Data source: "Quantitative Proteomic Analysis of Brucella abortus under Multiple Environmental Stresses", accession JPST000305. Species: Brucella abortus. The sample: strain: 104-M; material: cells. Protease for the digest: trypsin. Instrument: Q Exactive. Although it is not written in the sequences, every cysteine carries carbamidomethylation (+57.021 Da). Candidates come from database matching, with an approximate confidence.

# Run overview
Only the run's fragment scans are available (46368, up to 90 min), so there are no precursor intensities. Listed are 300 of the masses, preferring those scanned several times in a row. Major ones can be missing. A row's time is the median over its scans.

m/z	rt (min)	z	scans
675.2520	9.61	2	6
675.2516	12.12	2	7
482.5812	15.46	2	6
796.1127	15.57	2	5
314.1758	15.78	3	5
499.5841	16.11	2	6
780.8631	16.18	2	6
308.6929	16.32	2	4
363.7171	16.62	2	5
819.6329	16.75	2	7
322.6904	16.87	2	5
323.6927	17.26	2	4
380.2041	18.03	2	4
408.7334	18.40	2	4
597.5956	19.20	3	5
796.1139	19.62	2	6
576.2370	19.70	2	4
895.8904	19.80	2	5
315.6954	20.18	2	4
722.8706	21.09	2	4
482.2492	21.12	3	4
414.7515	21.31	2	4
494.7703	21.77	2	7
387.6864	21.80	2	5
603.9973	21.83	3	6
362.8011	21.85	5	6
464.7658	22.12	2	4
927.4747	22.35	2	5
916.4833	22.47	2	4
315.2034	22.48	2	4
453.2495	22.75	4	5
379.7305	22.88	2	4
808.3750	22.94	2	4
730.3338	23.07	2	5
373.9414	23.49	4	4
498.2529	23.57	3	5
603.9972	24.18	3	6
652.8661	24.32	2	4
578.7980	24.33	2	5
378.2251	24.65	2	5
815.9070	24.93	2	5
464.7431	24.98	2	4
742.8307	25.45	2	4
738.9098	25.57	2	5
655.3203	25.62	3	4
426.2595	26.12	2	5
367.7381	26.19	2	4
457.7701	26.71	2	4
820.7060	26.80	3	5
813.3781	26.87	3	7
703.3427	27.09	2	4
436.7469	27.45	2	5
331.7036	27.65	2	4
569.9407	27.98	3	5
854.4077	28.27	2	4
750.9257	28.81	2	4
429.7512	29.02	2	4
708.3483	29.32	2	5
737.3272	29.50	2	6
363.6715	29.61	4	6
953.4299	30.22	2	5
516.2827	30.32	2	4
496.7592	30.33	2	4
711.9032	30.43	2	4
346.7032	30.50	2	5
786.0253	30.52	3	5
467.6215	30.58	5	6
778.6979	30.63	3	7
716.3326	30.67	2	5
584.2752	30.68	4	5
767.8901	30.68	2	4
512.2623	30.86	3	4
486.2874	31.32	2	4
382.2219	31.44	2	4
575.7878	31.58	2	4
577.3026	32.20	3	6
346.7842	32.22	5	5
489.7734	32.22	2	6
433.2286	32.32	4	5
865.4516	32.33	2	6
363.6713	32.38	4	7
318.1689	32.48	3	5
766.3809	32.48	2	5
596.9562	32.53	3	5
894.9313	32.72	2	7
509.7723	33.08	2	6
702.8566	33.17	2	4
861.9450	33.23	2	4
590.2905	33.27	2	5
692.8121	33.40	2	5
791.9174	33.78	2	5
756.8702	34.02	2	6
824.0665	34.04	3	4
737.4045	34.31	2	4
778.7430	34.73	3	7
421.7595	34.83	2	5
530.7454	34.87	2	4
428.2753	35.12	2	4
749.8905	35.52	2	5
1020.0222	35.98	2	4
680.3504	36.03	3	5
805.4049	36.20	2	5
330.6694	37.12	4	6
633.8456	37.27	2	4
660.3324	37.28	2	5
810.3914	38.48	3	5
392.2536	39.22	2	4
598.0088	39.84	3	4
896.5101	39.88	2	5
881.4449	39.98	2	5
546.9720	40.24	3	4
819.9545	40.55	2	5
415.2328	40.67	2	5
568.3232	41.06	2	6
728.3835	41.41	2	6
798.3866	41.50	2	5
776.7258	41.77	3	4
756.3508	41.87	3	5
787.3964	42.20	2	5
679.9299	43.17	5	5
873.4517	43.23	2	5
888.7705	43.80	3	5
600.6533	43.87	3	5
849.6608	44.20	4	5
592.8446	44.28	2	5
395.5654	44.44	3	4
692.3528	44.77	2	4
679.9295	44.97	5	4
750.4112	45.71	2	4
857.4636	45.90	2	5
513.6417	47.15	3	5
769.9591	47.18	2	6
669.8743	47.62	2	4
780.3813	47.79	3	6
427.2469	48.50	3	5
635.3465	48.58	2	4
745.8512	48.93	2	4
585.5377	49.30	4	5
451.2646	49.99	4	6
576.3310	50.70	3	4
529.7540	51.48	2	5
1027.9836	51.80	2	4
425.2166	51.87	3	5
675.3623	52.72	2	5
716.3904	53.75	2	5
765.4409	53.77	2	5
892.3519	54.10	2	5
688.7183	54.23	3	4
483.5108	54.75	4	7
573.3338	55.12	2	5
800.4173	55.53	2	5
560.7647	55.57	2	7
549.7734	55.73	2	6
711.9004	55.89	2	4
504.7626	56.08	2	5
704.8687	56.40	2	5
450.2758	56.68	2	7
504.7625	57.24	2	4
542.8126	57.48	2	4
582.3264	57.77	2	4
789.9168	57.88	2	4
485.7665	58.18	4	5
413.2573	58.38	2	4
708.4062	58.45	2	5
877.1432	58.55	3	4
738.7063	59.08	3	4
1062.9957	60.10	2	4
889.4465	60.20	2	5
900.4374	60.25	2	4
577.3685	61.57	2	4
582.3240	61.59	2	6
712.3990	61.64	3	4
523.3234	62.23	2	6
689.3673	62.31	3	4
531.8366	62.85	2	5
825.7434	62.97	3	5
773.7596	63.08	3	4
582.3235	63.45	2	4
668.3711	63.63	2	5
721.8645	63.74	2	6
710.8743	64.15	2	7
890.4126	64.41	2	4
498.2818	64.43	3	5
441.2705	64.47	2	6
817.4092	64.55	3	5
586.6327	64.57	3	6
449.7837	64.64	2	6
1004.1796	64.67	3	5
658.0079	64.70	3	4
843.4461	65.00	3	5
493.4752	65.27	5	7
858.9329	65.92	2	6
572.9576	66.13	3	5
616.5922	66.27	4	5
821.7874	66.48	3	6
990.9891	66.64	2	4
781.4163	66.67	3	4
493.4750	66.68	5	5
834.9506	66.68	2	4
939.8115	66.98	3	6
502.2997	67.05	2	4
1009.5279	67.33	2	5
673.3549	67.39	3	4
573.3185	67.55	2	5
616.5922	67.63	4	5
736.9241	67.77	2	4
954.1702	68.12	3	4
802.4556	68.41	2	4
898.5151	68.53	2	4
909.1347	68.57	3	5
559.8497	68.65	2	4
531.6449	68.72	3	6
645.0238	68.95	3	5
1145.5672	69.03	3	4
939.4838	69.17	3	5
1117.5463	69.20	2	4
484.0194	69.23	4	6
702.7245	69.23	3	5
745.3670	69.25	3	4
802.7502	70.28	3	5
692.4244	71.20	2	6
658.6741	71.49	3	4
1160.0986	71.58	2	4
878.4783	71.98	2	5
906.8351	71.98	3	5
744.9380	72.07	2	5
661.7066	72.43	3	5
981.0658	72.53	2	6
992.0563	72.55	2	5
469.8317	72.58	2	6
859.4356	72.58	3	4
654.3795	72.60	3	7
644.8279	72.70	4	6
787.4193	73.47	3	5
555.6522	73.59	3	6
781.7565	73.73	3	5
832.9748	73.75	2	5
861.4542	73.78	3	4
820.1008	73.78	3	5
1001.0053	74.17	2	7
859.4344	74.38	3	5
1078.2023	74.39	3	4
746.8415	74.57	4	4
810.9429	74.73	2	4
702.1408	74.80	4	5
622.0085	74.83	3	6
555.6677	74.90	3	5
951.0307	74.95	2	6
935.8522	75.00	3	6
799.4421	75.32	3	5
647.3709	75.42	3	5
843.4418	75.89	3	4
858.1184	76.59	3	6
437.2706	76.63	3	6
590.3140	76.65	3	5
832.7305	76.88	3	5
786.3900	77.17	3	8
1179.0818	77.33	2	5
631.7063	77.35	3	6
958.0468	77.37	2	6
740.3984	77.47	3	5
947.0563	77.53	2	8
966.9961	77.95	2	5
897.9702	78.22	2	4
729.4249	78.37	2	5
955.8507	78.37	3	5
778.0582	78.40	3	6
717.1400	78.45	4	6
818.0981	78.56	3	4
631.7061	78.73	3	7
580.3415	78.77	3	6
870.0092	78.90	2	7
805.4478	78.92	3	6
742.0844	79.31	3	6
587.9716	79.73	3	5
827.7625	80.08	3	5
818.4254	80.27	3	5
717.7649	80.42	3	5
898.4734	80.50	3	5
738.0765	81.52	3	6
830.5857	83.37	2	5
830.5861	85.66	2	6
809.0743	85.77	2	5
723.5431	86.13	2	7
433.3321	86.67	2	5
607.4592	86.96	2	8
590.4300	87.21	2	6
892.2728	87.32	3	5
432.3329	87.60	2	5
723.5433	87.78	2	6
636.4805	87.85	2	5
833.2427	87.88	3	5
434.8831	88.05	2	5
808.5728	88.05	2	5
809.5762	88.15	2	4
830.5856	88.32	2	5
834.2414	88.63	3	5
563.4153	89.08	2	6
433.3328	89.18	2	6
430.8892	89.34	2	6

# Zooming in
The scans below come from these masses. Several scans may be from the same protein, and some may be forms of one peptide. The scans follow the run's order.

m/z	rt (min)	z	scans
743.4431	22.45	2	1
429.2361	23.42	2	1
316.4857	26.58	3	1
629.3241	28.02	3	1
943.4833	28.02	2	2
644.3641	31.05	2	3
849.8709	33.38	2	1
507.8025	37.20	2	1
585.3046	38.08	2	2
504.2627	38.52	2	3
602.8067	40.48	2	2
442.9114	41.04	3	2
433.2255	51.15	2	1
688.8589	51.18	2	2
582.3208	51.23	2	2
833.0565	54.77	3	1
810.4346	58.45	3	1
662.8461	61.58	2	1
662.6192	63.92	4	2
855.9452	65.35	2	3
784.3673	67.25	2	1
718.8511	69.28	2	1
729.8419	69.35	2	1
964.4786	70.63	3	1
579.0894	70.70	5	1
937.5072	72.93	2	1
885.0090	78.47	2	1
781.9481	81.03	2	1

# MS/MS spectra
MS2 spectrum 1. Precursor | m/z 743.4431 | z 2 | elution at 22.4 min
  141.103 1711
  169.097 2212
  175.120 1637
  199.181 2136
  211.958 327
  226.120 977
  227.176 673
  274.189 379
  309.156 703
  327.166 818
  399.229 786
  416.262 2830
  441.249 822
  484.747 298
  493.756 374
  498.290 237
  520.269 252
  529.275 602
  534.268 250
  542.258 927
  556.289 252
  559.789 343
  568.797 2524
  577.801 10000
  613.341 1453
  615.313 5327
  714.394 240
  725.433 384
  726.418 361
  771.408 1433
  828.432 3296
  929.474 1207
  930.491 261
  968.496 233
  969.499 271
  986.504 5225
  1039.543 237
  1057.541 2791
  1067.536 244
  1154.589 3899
Peak identities: -
Proposed peptide: no confident match

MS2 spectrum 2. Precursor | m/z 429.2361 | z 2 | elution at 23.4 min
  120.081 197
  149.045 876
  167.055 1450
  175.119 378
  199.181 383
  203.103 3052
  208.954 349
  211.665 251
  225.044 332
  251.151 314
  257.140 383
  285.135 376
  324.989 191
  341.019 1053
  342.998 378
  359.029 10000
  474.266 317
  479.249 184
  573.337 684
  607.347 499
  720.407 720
Peak identities:
175.119  y1
474.266  y4
573.337  y5
720.407  y6
285.135  b2
257.140  a2
120.081  imm. F
Proposed peptide: HFVGIER, probability 90%
From: DNA methyltransferase CcrM (ccrM, P0C116)

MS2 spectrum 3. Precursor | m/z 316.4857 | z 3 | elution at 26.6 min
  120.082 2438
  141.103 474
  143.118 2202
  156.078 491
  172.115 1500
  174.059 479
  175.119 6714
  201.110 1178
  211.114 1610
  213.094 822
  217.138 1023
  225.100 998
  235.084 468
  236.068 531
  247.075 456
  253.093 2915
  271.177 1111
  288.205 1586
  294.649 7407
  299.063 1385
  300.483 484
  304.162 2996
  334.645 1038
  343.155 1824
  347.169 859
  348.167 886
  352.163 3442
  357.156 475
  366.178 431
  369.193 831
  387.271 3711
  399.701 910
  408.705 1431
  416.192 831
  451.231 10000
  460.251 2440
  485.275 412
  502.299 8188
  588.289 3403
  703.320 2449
Peak identities:
175.119  y1
304.162  y2
451.231  y3
588.289  y4
294.649  y4 2+
703.320  y5
352.163  y5 2+
408.705  y6 2+
343.155  y5-H2O 2+
399.701  y6-H2O 2+
217.138  a2
225.100  internal DH-CO
253.093  internal DH
366.178  internal LDH
120.082  imm. F
Proposed peptide: MLDHFER, probability 99%
From: DEAD-box ATP-dependent RNA helicase RhpA (BruAb1_0947, Q57DH3)

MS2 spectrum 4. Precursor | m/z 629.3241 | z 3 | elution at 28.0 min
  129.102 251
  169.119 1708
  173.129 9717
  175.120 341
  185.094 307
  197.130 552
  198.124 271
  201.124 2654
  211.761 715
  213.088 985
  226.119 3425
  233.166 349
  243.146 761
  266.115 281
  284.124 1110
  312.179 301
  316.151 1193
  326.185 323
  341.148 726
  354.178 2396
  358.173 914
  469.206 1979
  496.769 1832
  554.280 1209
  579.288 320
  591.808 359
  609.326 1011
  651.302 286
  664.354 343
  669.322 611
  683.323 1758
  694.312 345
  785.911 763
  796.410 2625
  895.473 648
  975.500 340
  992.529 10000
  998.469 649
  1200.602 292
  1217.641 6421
Peak identities:
175.120  y1
312.179  y2
554.280  y4
683.323  y5
796.410  y6
895.473  y7
992.529  y8
496.769  y8 2+
1217.641  y10
609.326  y10 2+
785.911  y14 2+
201.124  b2
316.151  b3
669.322  b7
975.500  y8-NH3
664.354  y11-H2O 2+
173.129  a2
185.094  internal DP-CO
197.130  internal PV
198.124  internal QP-CO
213.088  internal DP
226.119  internal QP
284.124  internal DPA
341.148  internal DPAG
354.178  internal QPQ
579.288  internal PAGQPQ
Proposed peptide: TVDPAGQPQPVIENQHR, probability 99%
From: DEAD-box ATP-dependent RNA helicase RhpA (BruAb1_0947, Q57DH3)

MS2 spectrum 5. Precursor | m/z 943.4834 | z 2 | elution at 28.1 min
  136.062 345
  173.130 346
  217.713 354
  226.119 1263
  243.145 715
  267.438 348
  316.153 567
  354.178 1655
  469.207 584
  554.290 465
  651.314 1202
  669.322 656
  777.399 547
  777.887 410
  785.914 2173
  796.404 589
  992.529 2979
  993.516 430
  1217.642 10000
The same neutral mass as scan 4, in a different charge state and at about the same time. Shared peaks include scan 4's b3, b7, y4, y6, y8, y10 and y14 2+.
Peak identities:
554.290  y4
796.404  y6
992.529  y8
1217.642  y10
785.914  y14 2+
316.153  b3
669.322  b7
777.399  y14-NH3 2+
651.314  b7-H2O
173.130  a2
226.119  internal QP
354.178  internal QPQ
Proposed peptide: TVDPAGQPQPVIENQHR, probability 90%
From: DEAD-box ATP-dependent RNA helicase RhpA (BruAb1_0947, Q57DH3)

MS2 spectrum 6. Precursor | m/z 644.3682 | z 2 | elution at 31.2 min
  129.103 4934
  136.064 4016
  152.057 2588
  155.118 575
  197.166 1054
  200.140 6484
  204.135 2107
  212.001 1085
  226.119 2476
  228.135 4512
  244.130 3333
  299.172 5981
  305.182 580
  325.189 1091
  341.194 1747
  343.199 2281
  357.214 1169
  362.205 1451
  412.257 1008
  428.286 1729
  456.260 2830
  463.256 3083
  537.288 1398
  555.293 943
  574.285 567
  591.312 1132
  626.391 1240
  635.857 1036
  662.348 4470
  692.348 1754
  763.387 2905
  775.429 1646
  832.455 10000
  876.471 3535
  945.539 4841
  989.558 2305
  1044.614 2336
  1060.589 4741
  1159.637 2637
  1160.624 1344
Peak identities:
204.135  y2
305.182  y3
362.205  y4
463.256  y5
591.312  y6
662.348  y7
775.429  y8
832.455  y9
945.539  y10
1044.614  y11
1159.637  y12
244.130  b2
343.199  b3
626.391  b6
129.103  y1-H2O
574.285  y6-NH3
226.119  b2-H2O
325.189  b3-H2O
635.857  parent-NH3 2+
Proposed peptide: KDVLGIAQTGTGK, probability 99%
From: DEAD-box ATP-dependent RNA helicase RhpA (BruAb1_0947, Q57DH3)
Likely co-fragmented peptide: NIAIIAHVDHGK (2+, m/z 644.36): b2 228.135, b3 299.172, y3 341.194, b4 412.257, y5 555.293, y6 692.348, y7 763.387, y8 876.471, y9 989.558, y10 1060.589

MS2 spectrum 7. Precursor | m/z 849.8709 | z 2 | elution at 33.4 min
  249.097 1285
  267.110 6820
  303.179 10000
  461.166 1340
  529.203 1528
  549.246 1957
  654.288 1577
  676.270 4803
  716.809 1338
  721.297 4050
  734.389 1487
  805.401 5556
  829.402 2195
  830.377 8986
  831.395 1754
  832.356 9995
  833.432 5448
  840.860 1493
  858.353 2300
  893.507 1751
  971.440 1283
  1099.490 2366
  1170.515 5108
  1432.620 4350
Peak identities:
303.179  y2
549.246  y4
721.297  y6
858.353  y7
971.440  y8
1099.490  y10
1170.515  y11
1432.620  y13
716.809  y13 2+
267.110  b2
529.203  b4
249.097  b2-H2O
840.860  parent-H2O 2+
Proposed peptide: HEFDAGALHGDMDQR, probability 99%
From: DEAD-box ATP-dependent RNA helicase RhpA (BruAb1_0947, Q57DH3)

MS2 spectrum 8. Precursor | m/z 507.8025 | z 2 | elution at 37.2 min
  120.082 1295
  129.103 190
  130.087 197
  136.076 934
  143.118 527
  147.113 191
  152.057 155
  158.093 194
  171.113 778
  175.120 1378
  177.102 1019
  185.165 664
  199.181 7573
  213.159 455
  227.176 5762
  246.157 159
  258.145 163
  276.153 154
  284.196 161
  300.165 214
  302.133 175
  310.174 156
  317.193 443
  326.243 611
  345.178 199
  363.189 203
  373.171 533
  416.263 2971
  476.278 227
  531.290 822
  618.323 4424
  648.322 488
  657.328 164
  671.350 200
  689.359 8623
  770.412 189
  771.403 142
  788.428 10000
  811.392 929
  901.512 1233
Peak identities:
175.120  y1
246.157  y2
317.193  y3
416.263  y4
531.290  y5
618.323  y6
689.359  y7
788.428  y8
901.512  y9
227.176  b2
326.243  b3
158.093  y1-NH3
300.165  y3-NH3
671.350  y7-H2O
770.412  y8-H2O
771.403  y8-NH3
199.181  a2
143.118  internal VA-CO
171.113  internal VA
185.165  internal LV-CO
213.159  internal LV
258.145  internal VAS
284.196  internal LVA
302.133  internal SDV
373.171  internal VASD
Proposed peptide: LLVASDVAAR, probability 99%
From: DEAD-box ATP-dependent RNA helicase RhpA (BruAb1_0947, Q57DH3)

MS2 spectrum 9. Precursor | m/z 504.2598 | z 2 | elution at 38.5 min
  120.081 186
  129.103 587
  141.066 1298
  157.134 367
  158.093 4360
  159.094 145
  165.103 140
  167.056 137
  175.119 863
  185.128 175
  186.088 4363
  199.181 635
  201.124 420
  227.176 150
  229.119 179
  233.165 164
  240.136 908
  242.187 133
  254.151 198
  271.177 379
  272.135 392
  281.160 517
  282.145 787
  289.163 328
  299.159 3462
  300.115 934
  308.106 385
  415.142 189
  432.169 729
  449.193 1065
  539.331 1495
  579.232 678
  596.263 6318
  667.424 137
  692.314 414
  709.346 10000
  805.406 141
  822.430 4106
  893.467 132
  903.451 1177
Peak identities:
175.119  y1
289.163  y2
449.193  y3
596.263  y4
709.346  y5
822.430  y6
893.467  y7
186.088  b2
272.135  y2-NH3
432.169  y3-NH3
579.232  y4-NH3
692.314  y5-NH3
805.406  y6-NH3
281.160  b3-H2O
282.145  b3-NH3
158.093  a2
271.177  a3
157.134  internal AI-CO
185.128  internal AI
199.181  internal II-CO
227.176  internal II
308.106  internal FC
120.081  imm. F
Proposed peptide: NAIIFCNR, probability 99%
From: DEAD-box ATP-dependent RNA helicase RhpA (BruAb1_0947, Q57DH3)

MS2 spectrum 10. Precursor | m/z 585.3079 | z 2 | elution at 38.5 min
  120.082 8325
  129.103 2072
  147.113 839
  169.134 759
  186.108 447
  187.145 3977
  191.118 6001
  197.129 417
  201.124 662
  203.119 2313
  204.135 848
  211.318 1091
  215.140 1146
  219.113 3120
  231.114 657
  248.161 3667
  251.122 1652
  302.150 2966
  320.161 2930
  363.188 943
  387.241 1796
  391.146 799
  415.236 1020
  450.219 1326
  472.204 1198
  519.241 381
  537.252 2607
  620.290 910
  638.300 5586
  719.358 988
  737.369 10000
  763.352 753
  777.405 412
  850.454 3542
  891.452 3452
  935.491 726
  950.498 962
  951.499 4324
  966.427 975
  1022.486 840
Peak identities:
147.113  y1
248.161  y2
363.188  y3
450.219  y4
537.252  y5
638.300  y6
737.369  y7
850.454  y8
951.499  y9
219.113  b2
320.161  b3
129.103  y1-H2O
519.241  y5-H2O
620.290  y6-H2O
719.358  y7-H2O
302.150  b3-H2O
415.236  b4-H2O
191.118  a2
187.145  internal TI-CO
197.129  internal TI-H2O
201.124  internal VT
215.140  internal TI
391.146  internal TSSD
120.082  imm. F
Proposed peptide: AFTIVTSSDTK, probability 99%
From: DEAD-box ATP-dependent RNA helicase RhpA (BruAb1_0947, Q57DH3)

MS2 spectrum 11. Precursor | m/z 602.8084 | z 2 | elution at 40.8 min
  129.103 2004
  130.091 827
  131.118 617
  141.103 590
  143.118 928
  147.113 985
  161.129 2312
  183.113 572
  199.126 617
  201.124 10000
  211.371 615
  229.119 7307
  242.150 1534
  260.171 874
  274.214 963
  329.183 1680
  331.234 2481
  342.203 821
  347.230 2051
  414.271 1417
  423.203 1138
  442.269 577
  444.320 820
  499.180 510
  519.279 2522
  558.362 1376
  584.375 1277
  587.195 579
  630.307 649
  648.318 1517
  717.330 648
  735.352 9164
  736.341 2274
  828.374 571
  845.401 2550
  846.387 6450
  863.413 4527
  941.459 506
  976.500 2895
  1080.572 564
Peak identities:
147.113  y1
347.230  y3
519.279  y5
648.318  y6
735.352  y7
863.413  y8
976.500  y9
229.119  b2
342.203  b3
129.103  y1-H2O
630.307  y6-H2O
845.401  y8-H2O
846.387  y8-NH3
423.203  y8-H2O 2+
201.124  a2
242.150  internal IQ
329.183  internal IQS
442.269  internal LIQS
Proposed peptide: DLIQSEGDSLK, probability 99%
From: DEAD-box ATP-dependent RNA helicase RhpA (BruAb1_0947, Q57DH3)

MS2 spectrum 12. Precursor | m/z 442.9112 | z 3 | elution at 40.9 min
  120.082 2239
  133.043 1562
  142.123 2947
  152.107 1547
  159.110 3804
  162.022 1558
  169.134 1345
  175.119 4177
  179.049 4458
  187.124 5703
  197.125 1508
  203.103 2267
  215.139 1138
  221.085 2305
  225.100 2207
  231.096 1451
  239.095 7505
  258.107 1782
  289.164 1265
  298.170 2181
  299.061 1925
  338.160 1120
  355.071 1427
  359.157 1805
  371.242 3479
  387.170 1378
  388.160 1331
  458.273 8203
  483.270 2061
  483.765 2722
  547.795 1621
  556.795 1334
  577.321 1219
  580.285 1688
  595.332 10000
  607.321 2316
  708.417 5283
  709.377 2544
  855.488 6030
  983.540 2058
Peak identities:
175.119  y1
371.242  y3
458.273  y4
595.332  y5
298.170  y5 2+
708.417  y6
855.488  y7
983.540  y8
556.795  y9 2+
607.321  y10 2+
215.139  b2
577.321  y5-H2O
289.164  y5-H2O 2+
483.270  y8-H2O 2+
483.765  y8-NH3 2+
547.795  y9-H2O 2+
225.100  internal HS
258.107  internal EQ
359.157  internal TEQ
120.082  imm. F
Proposed peptide: LTEQFLHSPVR, probability 99%
From: DEAD-box ATP-dependent RNA helicase RhpA (BruAb1_0947, Q57DH3)

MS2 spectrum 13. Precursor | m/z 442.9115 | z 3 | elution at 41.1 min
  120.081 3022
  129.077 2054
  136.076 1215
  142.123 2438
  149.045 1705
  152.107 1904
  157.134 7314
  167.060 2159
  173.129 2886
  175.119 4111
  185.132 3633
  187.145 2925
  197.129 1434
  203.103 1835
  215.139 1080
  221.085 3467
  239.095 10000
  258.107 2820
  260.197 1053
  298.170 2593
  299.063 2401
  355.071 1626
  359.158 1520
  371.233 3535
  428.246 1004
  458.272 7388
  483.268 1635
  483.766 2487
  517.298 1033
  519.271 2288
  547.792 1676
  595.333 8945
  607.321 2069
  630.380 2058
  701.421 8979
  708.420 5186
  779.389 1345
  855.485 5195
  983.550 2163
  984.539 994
Same precursor as scan 12 and at about the same time. The peaks in common include that scan's y1, y4, y5, y5 2+, y6, y7, y8 and y10 2+.
Peak identities:
175.119  y1
458.272  y4
595.333  y5
298.170  y5 2+
708.420  y6
855.485  y7
428.246  y7 2+
983.550  y8
607.321  y10 2+
215.139  b2
483.268  y8-H2O 2+
483.766  y8-NH3 2+
547.792  y9-H2O 2+
197.129  b2-H2O
187.145  a2
258.107  internal EQ
359.158  internal TEQ
120.081  imm. F
Proposed peptide: LTEQFLHSPVR, probability 99%
From: DEAD-box ATP-dependent RNA helicase RhpA (BruAb1_0947, Q57DH3)

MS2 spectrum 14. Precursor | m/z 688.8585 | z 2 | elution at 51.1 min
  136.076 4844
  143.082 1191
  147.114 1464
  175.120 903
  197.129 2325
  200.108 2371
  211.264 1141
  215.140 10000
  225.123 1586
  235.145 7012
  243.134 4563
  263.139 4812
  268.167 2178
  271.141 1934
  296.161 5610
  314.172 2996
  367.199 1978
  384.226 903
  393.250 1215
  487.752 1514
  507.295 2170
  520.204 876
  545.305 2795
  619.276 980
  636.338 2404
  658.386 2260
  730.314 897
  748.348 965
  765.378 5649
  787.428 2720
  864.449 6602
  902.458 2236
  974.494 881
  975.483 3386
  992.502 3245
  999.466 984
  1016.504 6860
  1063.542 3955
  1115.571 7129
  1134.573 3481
Peak identities:
147.114  y1
393.250  y3
507.295  y4
636.338  y5
765.378  y6
864.449  y7
992.502  y8
1063.542  y9
1134.573  y10
243.134  b2
314.172  b3
748.348  y6-NH3
974.494  y8-H2O
975.483  y8-NH3
487.752  y8-H2O 2+
225.123  b2-H2O
296.161  b3-H2O
367.199  b4-H2O
215.140  a2
143.082  internal AA
271.141  internal AAQ
384.226  internal LAAQ
520.204  internal EENF
Proposed peptide: ELAAQVEENFVK, probability 99%
From: DEAD-box ATP-dependent RNA helicase RhpA (BruAb1_0947, Q57DH3)

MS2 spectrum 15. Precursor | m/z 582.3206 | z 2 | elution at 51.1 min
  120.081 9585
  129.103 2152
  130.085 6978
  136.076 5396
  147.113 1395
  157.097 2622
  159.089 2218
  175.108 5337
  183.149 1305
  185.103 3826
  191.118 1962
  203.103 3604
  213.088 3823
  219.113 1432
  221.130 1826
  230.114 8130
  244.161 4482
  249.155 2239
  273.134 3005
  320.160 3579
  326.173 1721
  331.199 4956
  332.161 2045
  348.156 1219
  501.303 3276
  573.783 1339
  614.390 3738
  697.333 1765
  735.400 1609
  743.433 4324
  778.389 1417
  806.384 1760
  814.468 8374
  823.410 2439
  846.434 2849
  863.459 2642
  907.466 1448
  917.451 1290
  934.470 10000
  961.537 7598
Peak identities:
147.113  y1
331.199  y3
501.303  y5
614.390  y6
743.433  y7
814.468  y8
961.537  y9
203.103  b2
129.103  y1-H2O
130.085  y1-NH3
332.161  b3-H2O
175.108  a2
191.118  internal FA-CO
219.113  internal FA
320.160  internal TFA
348.156  internal FAE
120.081  imm. F
Proposed peptide: TTFAELGLSPK, probability 99%
From: DEAD-box ATP-dependent RNA helicase RhpA (BruAb1_0947, Q57DH3)

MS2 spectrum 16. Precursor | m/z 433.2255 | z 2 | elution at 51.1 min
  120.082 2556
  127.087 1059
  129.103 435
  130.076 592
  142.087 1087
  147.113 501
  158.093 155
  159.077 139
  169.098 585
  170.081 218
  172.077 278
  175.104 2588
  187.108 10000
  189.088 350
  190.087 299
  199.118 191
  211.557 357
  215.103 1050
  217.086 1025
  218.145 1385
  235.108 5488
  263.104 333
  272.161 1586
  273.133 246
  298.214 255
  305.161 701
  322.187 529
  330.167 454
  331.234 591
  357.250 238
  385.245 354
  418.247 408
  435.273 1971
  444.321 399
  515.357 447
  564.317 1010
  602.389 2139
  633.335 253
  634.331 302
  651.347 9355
Peak identities:
322.187  y2
435.273  y3
564.317  y4
651.347  y5
215.103  b2
158.093  y1-NH3
305.161  y2-NH3
418.247  y3-NH3
633.335  y5-H2O
187.108  a2
330.167  internal SEL
120.082  imm. F
Proposed peptide: DVSELFR, probability 98%
From: DEAD-box ATP-dependent RNA helicase RhpA (BruAb1_0947, Q57DH3)
Likely co-fragmented peptide: DFSALIAK (2+, m/z 432.75): y1 147.113, b2 263.104, y3 331.234, y4 444.321, y5 515.357, y6 602.389

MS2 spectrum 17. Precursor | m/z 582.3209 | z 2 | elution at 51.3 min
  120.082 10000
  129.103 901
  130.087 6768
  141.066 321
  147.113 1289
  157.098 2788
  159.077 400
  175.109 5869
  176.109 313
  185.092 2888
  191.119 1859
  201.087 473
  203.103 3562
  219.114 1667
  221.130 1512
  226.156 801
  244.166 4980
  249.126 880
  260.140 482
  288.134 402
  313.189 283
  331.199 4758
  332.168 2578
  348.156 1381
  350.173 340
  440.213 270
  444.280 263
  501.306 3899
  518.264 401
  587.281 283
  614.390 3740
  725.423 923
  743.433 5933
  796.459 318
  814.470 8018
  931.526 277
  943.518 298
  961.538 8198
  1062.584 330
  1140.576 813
The same precursor as scan 15 and at about the same time. The peaks in common include scan 15's b2, y1, y3, y5, y6, y7, y8 and y9.
Peak identities:
147.113  y1
244.166  y2
331.199  y3
444.280  y4
501.306  y5
614.390  y6
743.433  y7
814.470  y8
961.538  y9
1062.584  y10
203.103  b2
350.173  b3
129.103  y1-H2O
130.087  y1-NH3
226.156  y2-H2O
313.189  y3-H2O
725.423  y7-H2O
796.459  y8-H2O
943.518  y9-H2O
185.092  b2-H2O
175.109  a2
191.119  internal FA-CO
201.087  internal AE
219.114  internal FA
221.130  internal TF-CO
249.126  internal TF
348.156  internal FAE
120.082  imm. F
Proposed peptide: TTFAELGLSPK, probability 99%
From: DEAD-box ATP-dependent RNA helicase RhpA (BruAb1_0947, Q57DH3)

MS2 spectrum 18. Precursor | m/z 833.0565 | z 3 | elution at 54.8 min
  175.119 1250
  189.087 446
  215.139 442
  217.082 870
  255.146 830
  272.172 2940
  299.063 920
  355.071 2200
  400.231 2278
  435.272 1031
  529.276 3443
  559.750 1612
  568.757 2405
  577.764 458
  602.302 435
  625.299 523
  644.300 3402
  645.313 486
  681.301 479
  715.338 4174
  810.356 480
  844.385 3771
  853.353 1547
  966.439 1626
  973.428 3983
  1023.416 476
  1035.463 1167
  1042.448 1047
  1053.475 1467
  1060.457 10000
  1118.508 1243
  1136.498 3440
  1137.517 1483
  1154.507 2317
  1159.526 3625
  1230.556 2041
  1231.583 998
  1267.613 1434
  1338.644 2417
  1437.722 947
Peak identities:
175.119  y1
272.172  y2
400.231  y3
529.276  y4
644.300  y5
715.338  y6
844.385  y7
973.428  y8
1060.457  y9
1159.526  y10
1230.556  y11
681.301  b5
853.353  b7
966.439  b8
1053.475  b9
1154.507  b10
577.764  b10 2+
1267.613  b11
1338.644  b12
1437.722  b13
255.146  y2-NH3
1042.448  y9-H2O
1035.463  b9-H2O
1136.498  b10-H2O
568.757  b10-H2O 2+
625.299  b11-H2O 2+
215.139  a2
189.087  internal ST
217.082  internal SE
Proposed peptide: IEWHDGDLSTLAVSEEADEQPR, probability 99%
From: DEAD-box ATP-dependent RNA helicase RhpA (BruAb1_0947, Q57DH3)

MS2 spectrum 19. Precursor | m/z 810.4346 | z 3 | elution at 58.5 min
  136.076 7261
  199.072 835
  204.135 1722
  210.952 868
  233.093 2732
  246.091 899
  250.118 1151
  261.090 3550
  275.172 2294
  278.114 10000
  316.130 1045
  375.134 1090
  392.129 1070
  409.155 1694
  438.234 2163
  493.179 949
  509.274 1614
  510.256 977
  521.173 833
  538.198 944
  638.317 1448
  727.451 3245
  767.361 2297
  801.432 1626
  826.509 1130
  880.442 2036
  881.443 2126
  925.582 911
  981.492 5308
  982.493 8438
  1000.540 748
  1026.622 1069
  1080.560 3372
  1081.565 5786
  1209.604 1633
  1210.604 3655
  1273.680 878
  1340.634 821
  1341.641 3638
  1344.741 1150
Peak identities: -
Proposed peptide: not identified
Some peaks fit a peptide that may have been co-isolated: YNMEVTLEEAYAGK (2+, m/z 809.38): y2 204.135, y3 275.172, b2 278.114, b3 409.155, y4 438.234, y5 509.274, b4 538.198, y6 638.317, y7 767.361, y8 880.442, y9 981.492, y10 1080.560, y11 1209.604, y12 1340.634

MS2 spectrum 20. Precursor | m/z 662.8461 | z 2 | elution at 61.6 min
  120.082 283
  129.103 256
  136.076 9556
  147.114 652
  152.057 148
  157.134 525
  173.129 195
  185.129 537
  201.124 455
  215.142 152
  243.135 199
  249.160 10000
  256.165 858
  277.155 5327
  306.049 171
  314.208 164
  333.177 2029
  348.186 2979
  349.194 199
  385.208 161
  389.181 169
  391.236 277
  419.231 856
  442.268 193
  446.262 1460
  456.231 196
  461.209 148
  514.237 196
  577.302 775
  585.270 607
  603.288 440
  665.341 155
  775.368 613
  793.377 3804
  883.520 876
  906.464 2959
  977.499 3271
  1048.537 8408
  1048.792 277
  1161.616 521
Peak identities:
147.114  y1
333.177  y3
446.262  y4
577.302  y5
793.377  y7
906.464  y8
977.499  y9
1048.537  y10
1161.616  y11
277.155  b2
419.231  b4
129.103  y1-H2O
775.368  y7-H2O
249.160  a2
391.236  a4
157.134  internal LA-CO
185.129  internal LA
243.135  internal IE
256.165  internal LAA
385.208  internal AAIE
461.209  internal IESM
136.076  imm. Y
Proposed peptide: YLAAIESMIGEK, probability 99%
From: DEAD-box ATP-dependent RNA helicase RhpA (BruAb1_0947, Q57DH3)

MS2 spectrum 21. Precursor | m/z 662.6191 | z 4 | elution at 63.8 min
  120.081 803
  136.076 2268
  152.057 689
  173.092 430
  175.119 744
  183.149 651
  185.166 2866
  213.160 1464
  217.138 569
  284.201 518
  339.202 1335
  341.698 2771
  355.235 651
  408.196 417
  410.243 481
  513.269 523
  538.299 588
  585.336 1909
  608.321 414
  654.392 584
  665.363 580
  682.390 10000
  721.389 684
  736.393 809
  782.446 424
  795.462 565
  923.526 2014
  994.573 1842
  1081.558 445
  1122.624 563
Peak identities:
175.119  y1
585.336  y5
682.390  y6
341.698  y6 2+
795.462  y7
923.526  y9
994.573  y10
1122.624  y11
213.160  b2
284.201  b3
355.235  b4
654.392  b7
782.446  b9
665.363  y6-NH3
185.166  a2
173.092  internal TA
339.202  internal PIQ
410.243  internal PIQA
538.299  internal PIQAGA
136.076  imm. Y
Proposed peptide: VIAAVEAAGYTAPTPIQAGAIPPALER, probability 90%
From: DEAD-box ATP-dependent RNA helicase RhpA (BruAb1_0947, Q57DH3)

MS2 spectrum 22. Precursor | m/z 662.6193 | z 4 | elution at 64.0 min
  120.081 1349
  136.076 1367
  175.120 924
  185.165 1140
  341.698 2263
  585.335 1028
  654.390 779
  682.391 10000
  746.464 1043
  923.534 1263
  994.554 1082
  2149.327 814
Same precursor as scan 21 and at about the same time. Recurring here: that scan's b7, y1, y5, y6, y6 2+ and y9.
Peak identities:
175.120  y1
585.335  y5
682.391  y6
341.698  y6 2+
923.534  y9
654.390  b7
185.165  a2
136.076  imm. Y
Proposed peptide: VIAAVEAAGYTAPTPIQAGAIPPALER, probability 60%
From: DEAD-box ATP-dependent RNA helicase RhpA (BruAb1_0947, Q57DH3), if the peptide is right

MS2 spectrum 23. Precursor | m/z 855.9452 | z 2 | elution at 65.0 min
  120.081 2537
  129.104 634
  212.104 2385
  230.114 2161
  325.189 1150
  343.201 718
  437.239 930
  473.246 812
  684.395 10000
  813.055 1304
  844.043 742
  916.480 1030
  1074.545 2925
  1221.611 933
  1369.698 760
Peak identities:
684.395  y6
916.480  y8
1074.545  y10
230.114  b2
343.201  b3
1221.611  b11
129.104  y1-H2O
212.104  b2-H2O
325.189  b3-H2O
473.246  b4-NH3
437.239  internal PPEI
120.081  imm. F
Proposed peptide: QTLFFSATMPPEITK, probability 90%
From: DEAD-box ATP-dependent RNA helicase RhpA (BruAb1_0947, Q57DH3)

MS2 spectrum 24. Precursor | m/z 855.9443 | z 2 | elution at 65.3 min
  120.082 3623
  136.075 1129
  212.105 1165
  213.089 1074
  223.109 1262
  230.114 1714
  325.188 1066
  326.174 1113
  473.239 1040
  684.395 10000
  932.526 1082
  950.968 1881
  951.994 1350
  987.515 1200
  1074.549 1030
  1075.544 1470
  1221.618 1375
The same precursor as scan 23 and at about the same time. Shared peaks include scan 23's b2, b11, y6 and y10.
Peak identities:
684.395  y6
987.515  y9
1074.549  y10
230.114  b2
1221.618  b11
212.105  b2-H2O
213.089  b2-NH3
325.188  b3-H2O
326.174  b3-NH3
473.239  b4-NH3
120.082  imm. F
Proposed peptide: QTLFFSATMPPEITK, probability 90%
From: DEAD-box ATP-dependent RNA helicase RhpA (BruAb1_0947, Q57DH3)

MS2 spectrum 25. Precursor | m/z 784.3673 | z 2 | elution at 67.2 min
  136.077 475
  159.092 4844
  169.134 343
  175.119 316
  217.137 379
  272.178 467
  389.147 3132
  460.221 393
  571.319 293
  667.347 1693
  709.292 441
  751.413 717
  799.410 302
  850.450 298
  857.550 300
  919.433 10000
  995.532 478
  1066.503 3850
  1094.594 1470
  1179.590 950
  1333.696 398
Peak identities:
175.119  y1
709.292  y6
919.433  y8
460.221  y8 2+
1066.503  y9
1179.590  y10
389.147  b3
159.092  imm. W
Proposed peptide: SDWLFPICTGSER, probability 90%
From: DNA methyltransferase CcrM (ccrM, P0C116)

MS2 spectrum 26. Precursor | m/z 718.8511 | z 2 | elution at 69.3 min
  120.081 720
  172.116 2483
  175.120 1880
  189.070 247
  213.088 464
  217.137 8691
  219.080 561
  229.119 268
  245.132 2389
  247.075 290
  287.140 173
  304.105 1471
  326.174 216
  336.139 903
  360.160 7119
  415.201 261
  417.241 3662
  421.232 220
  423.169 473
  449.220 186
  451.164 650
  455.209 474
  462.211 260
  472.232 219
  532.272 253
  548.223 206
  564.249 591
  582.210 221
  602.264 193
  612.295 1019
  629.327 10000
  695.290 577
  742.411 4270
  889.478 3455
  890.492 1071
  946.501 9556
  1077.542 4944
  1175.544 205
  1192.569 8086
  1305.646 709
Peak identities:
175.120  y1
532.272  y4
629.327  y5
742.411  y6
889.478  y7
946.501  y8
1077.542  y9
1192.569  y10
1305.646  y11
245.132  b2
360.160  b3
548.223  b5
695.290  b6
612.295  y5-NH3
1175.544  y10-NH3
217.137  a2
189.070  internal MG
213.088  internal PD
219.080  internal DM-CO
229.119  internal LD
247.075  internal DM
326.174  internal IPD
336.139  internal MGF
449.220  internal MGFI
451.164  internal DMGF
120.081  imm. F
Proposed peptide: MLDMGFIPDIER, probability 99%
From: DEAD-box ATP-dependent RNA helicase RhpA (BruAb1_0947, Q57DH3)

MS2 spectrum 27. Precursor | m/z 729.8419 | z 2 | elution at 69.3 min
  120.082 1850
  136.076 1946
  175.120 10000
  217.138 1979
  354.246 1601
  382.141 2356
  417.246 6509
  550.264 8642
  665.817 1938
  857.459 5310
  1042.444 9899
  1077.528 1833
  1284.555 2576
Peak identities: -
Proposed peptide: not identified

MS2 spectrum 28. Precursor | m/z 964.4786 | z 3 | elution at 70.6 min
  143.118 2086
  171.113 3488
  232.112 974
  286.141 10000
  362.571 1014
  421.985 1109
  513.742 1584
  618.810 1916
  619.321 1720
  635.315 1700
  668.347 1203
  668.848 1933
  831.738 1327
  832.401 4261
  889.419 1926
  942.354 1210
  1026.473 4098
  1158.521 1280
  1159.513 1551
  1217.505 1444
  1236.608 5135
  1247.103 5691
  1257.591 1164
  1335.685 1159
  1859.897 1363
Peak identities:
889.419  y7
1026.473  y8
513.742  y8 2+
1236.608  y10
618.810  y10 2+
1335.685  y11
668.347  y11 2+
1247.103  y21 2+
171.113  b2
286.141  b3
143.118  a2
635.315  internal PDVSHV
668.848  y11 2+ isotope
Proposed peptide: GLDIPDVSHVFNFDVPIHAEDYVHR, probability 90%
From: DEAD-box ATP-dependent RNA helicase RhpA (BruAb1_0947, Q57DH3)

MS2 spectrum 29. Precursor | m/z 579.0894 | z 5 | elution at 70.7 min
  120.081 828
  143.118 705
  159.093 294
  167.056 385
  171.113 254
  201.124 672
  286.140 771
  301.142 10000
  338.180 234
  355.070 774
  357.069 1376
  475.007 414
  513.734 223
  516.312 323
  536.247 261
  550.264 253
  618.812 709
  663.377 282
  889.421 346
Same neutral mass as scan 28, at another charge and at about the same time. Recurring here: that scan's b2, b3, y7, y8 2+ and y10 2+.
Peak identities:
889.421  y7
513.734  y8 2+
618.812  y10 2+
171.113  b2
286.140  b3
143.118  a2
536.247  internal PDVSH
120.081  imm. F
Proposed peptide: GLDIPDVSHVFNFDVPIHAEDYVHR, probability 60%
From: DEAD-box ATP-dependent RNA helicase RhpA (BruAb1_0947, Q57DH3), if the peptide is right

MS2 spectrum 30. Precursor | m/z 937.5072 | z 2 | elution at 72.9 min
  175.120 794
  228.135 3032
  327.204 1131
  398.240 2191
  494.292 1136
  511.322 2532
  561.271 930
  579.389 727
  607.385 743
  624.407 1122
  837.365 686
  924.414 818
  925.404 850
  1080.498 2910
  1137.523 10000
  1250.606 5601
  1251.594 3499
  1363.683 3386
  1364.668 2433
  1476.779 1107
Peak identities:
175.120  y1
561.271  y4
837.365  y6
924.414  y7
1080.498  y9
1137.523  y10
1250.606  y11
1363.683  y12
1476.779  y13
228.135  b2
327.204  b3
398.240  b4
511.322  b5
624.407  b6
494.292  b5-NH3
607.385  b6-NH3
Proposed peptide: LNVALLIGGVSFEEQER, probability 99%
From: DEAD-box ATP-dependent RNA helicase RhpA (BruAb1_0947, Q57DH3)

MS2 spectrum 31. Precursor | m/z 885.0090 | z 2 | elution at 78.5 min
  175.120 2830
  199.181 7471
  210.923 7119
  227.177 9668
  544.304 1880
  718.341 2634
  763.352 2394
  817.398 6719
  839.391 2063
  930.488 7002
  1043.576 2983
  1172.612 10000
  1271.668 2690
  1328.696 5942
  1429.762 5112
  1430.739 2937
Peak identities:
175.120  y1
718.341  y6
817.398  y7
930.488  y8
1043.576  y9
1172.612  y10
1271.668  y11
1328.696  y12
1429.762  y13
227.177  b2
199.181  a2
Proposed peptide: LLLTGVEILVIDEADR, probability 99%
From: DEAD-box ATP-dependent RNA helicase RhpA (BruAb1_0947, Q57DH3)

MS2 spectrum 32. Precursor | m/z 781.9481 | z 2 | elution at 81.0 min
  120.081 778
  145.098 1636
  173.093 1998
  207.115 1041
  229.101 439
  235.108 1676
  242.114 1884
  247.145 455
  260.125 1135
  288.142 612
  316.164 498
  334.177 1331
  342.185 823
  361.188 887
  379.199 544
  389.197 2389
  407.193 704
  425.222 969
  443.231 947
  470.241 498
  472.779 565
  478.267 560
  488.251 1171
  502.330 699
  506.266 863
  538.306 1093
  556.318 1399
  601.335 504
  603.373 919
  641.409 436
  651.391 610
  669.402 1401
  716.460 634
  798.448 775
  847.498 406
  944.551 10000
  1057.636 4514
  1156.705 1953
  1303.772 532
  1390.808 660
Peak identities:
502.330  y4
603.373  y5
716.460  y6
847.498  y7
944.551  y8
472.779  y8 2+
1057.636  y9
1156.705  y10
1303.772  y11
1390.808  y12
173.093  b2
260.125  b3
407.193  b4
506.266  b5
242.114  b3-H2O
488.251  b5-H2O
601.335  b6-H2O
145.098  a2
379.199  a4
478.267  a5
207.115  internal SF-CO
229.101  internal PM
235.108  internal SF
247.145  internal FV
316.164  internal SFV-H2O
334.177  internal SFV
342.185  internal LPM
443.231  internal PMLT
556.318  internal PMLTL
669.402  internal PMLTLL
120.081  imm. F
Proposed peptide: TASFVLPMLTLLEK, probability 99%
From: DEAD-box ATP-dependent RNA helicase RhpA (BruAb1_0947, Q57DH3)

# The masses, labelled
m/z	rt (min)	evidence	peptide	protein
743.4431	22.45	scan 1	unknown	-
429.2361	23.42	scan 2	HFVGIER	ccrM
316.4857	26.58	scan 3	MLDHFER	DEAD-box ATP-dependent RNA helicase RhpA (Q57DH3)
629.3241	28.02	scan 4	TVDPAGQPQPVIENQHR	DEAD-box ATP-dependent RNA helicase RhpA (Q57DH3)
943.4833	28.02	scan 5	TVDPAGQPQPVIENQHR	DEAD-box ATP-dependent RNA helicase RhpA (Q57DH3)
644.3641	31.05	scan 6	KDVLGIAQTGTGK	DEAD-box ATP-dependent RNA helicase RhpA (Q57DH3)
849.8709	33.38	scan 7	HEFDAGALHGDMDQR	DEAD-box ATP-dependent RNA helicase RhpA (Q57DH3)
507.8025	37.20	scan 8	LLVASDVAAR	DEAD-box ATP-dependent RNA helicase RhpA (Q57DH3)
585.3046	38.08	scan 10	AFTIVTSSDTK	DEAD-box ATP-dependent RNA helicase RhpA (Q57DH3)
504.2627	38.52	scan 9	NAIIFCNR	DEAD-box ATP-dependent RNA helicase RhpA (Q57DH3)
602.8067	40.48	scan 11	DLIQSEGDSLK	DEAD-box ATP-dependent RNA helicase RhpA (Q57DH3)
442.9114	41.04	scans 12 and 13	LTEQFLHSPVR	DEAD-box ATP-dependent RNA helicase RhpA (Q57DH3)
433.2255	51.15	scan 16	DVSELFR	DEAD-box ATP-dependent RNA helicase RhpA (Q57DH3)
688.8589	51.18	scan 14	ELAAQVEENFVK	DEAD-box ATP-dependent RNA helicase RhpA (Q57DH3)
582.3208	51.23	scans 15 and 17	TTFAELGLSPK	DEAD-box ATP-dependent RNA helicase RhpA (Q57DH3)
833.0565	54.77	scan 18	IEWHDGDLSTLAVSEEADEQPR	DEAD-box ATP-dependent RNA helicase RhpA (Q57DH3)
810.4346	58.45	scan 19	unknown	-
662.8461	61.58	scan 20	YLAAIESMIGEK	DEAD-box ATP-dependent RNA helicase RhpA (Q57DH3)
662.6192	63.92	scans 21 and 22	VIAAVEAAGYTAPTPIQAGAIPPALER	DEAD-box ATP-dependent RNA helicase RhpA (Q57DH3)
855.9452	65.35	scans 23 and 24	QTLFFSATMPPEITK	DEAD-box ATP-dependent RNA helicase RhpA (Q57DH3)
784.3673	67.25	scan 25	SDWLFPICTGSER	ccrM
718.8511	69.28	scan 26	MLDMGFIPDIER	DEAD-box ATP-dependent RNA helicase RhpA (Q57DH3)
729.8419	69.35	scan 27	unknown	-
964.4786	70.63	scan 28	GLDIPDVSHVFNFDVPIHAEDYVHR	DEAD-box ATP-dependent RNA helicase RhpA (Q57DH3)
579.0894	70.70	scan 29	GLDIPDVSHVFNFDVPIHAEDYVHR (uncertain)	DEAD-box ATP-dependent RNA helicase RhpA (Q57DH3), if the peptide is right
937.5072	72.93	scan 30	LNVALLIGGVSFEEQER	DEAD-box ATP-dependent RNA helicase RhpA (Q57DH3)
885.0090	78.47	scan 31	LLLTGVEILVIDEADR	DEAD-box ATP-dependent RNA helicase RhpA (Q57DH3)
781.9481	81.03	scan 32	TASFVLPMLTLLEK	DEAD-box ATP-dependent RNA helicase RhpA (Q57DH3)

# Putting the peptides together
- Scans 2 and 25: 2 peptides of DNA methyltransferase CcrM (ccrM, P0C116). These scans cover residues 182-194 and 247-253 of its 377 residues.
- Scans 3, 4, 5, 6, 7, 8, 9, 10, 11, 12, 13, 14, 15, 16, 17, 18, 20, 21, 23, 24, 26, 28, 30, 31 and 32: 21 peptides of DEAD-box ATP-dependent RNA helicase RhpA (BruAb1_0947, Q57DH3). These scans cover residues 2-66, 84-95, 102-118, 134-140, 143-170, 180-205, 238-256, 259-265, 270-284, 300-334, 347-391 and 416-432 of its 482 residues. Scans 22 and 29 may belong here too.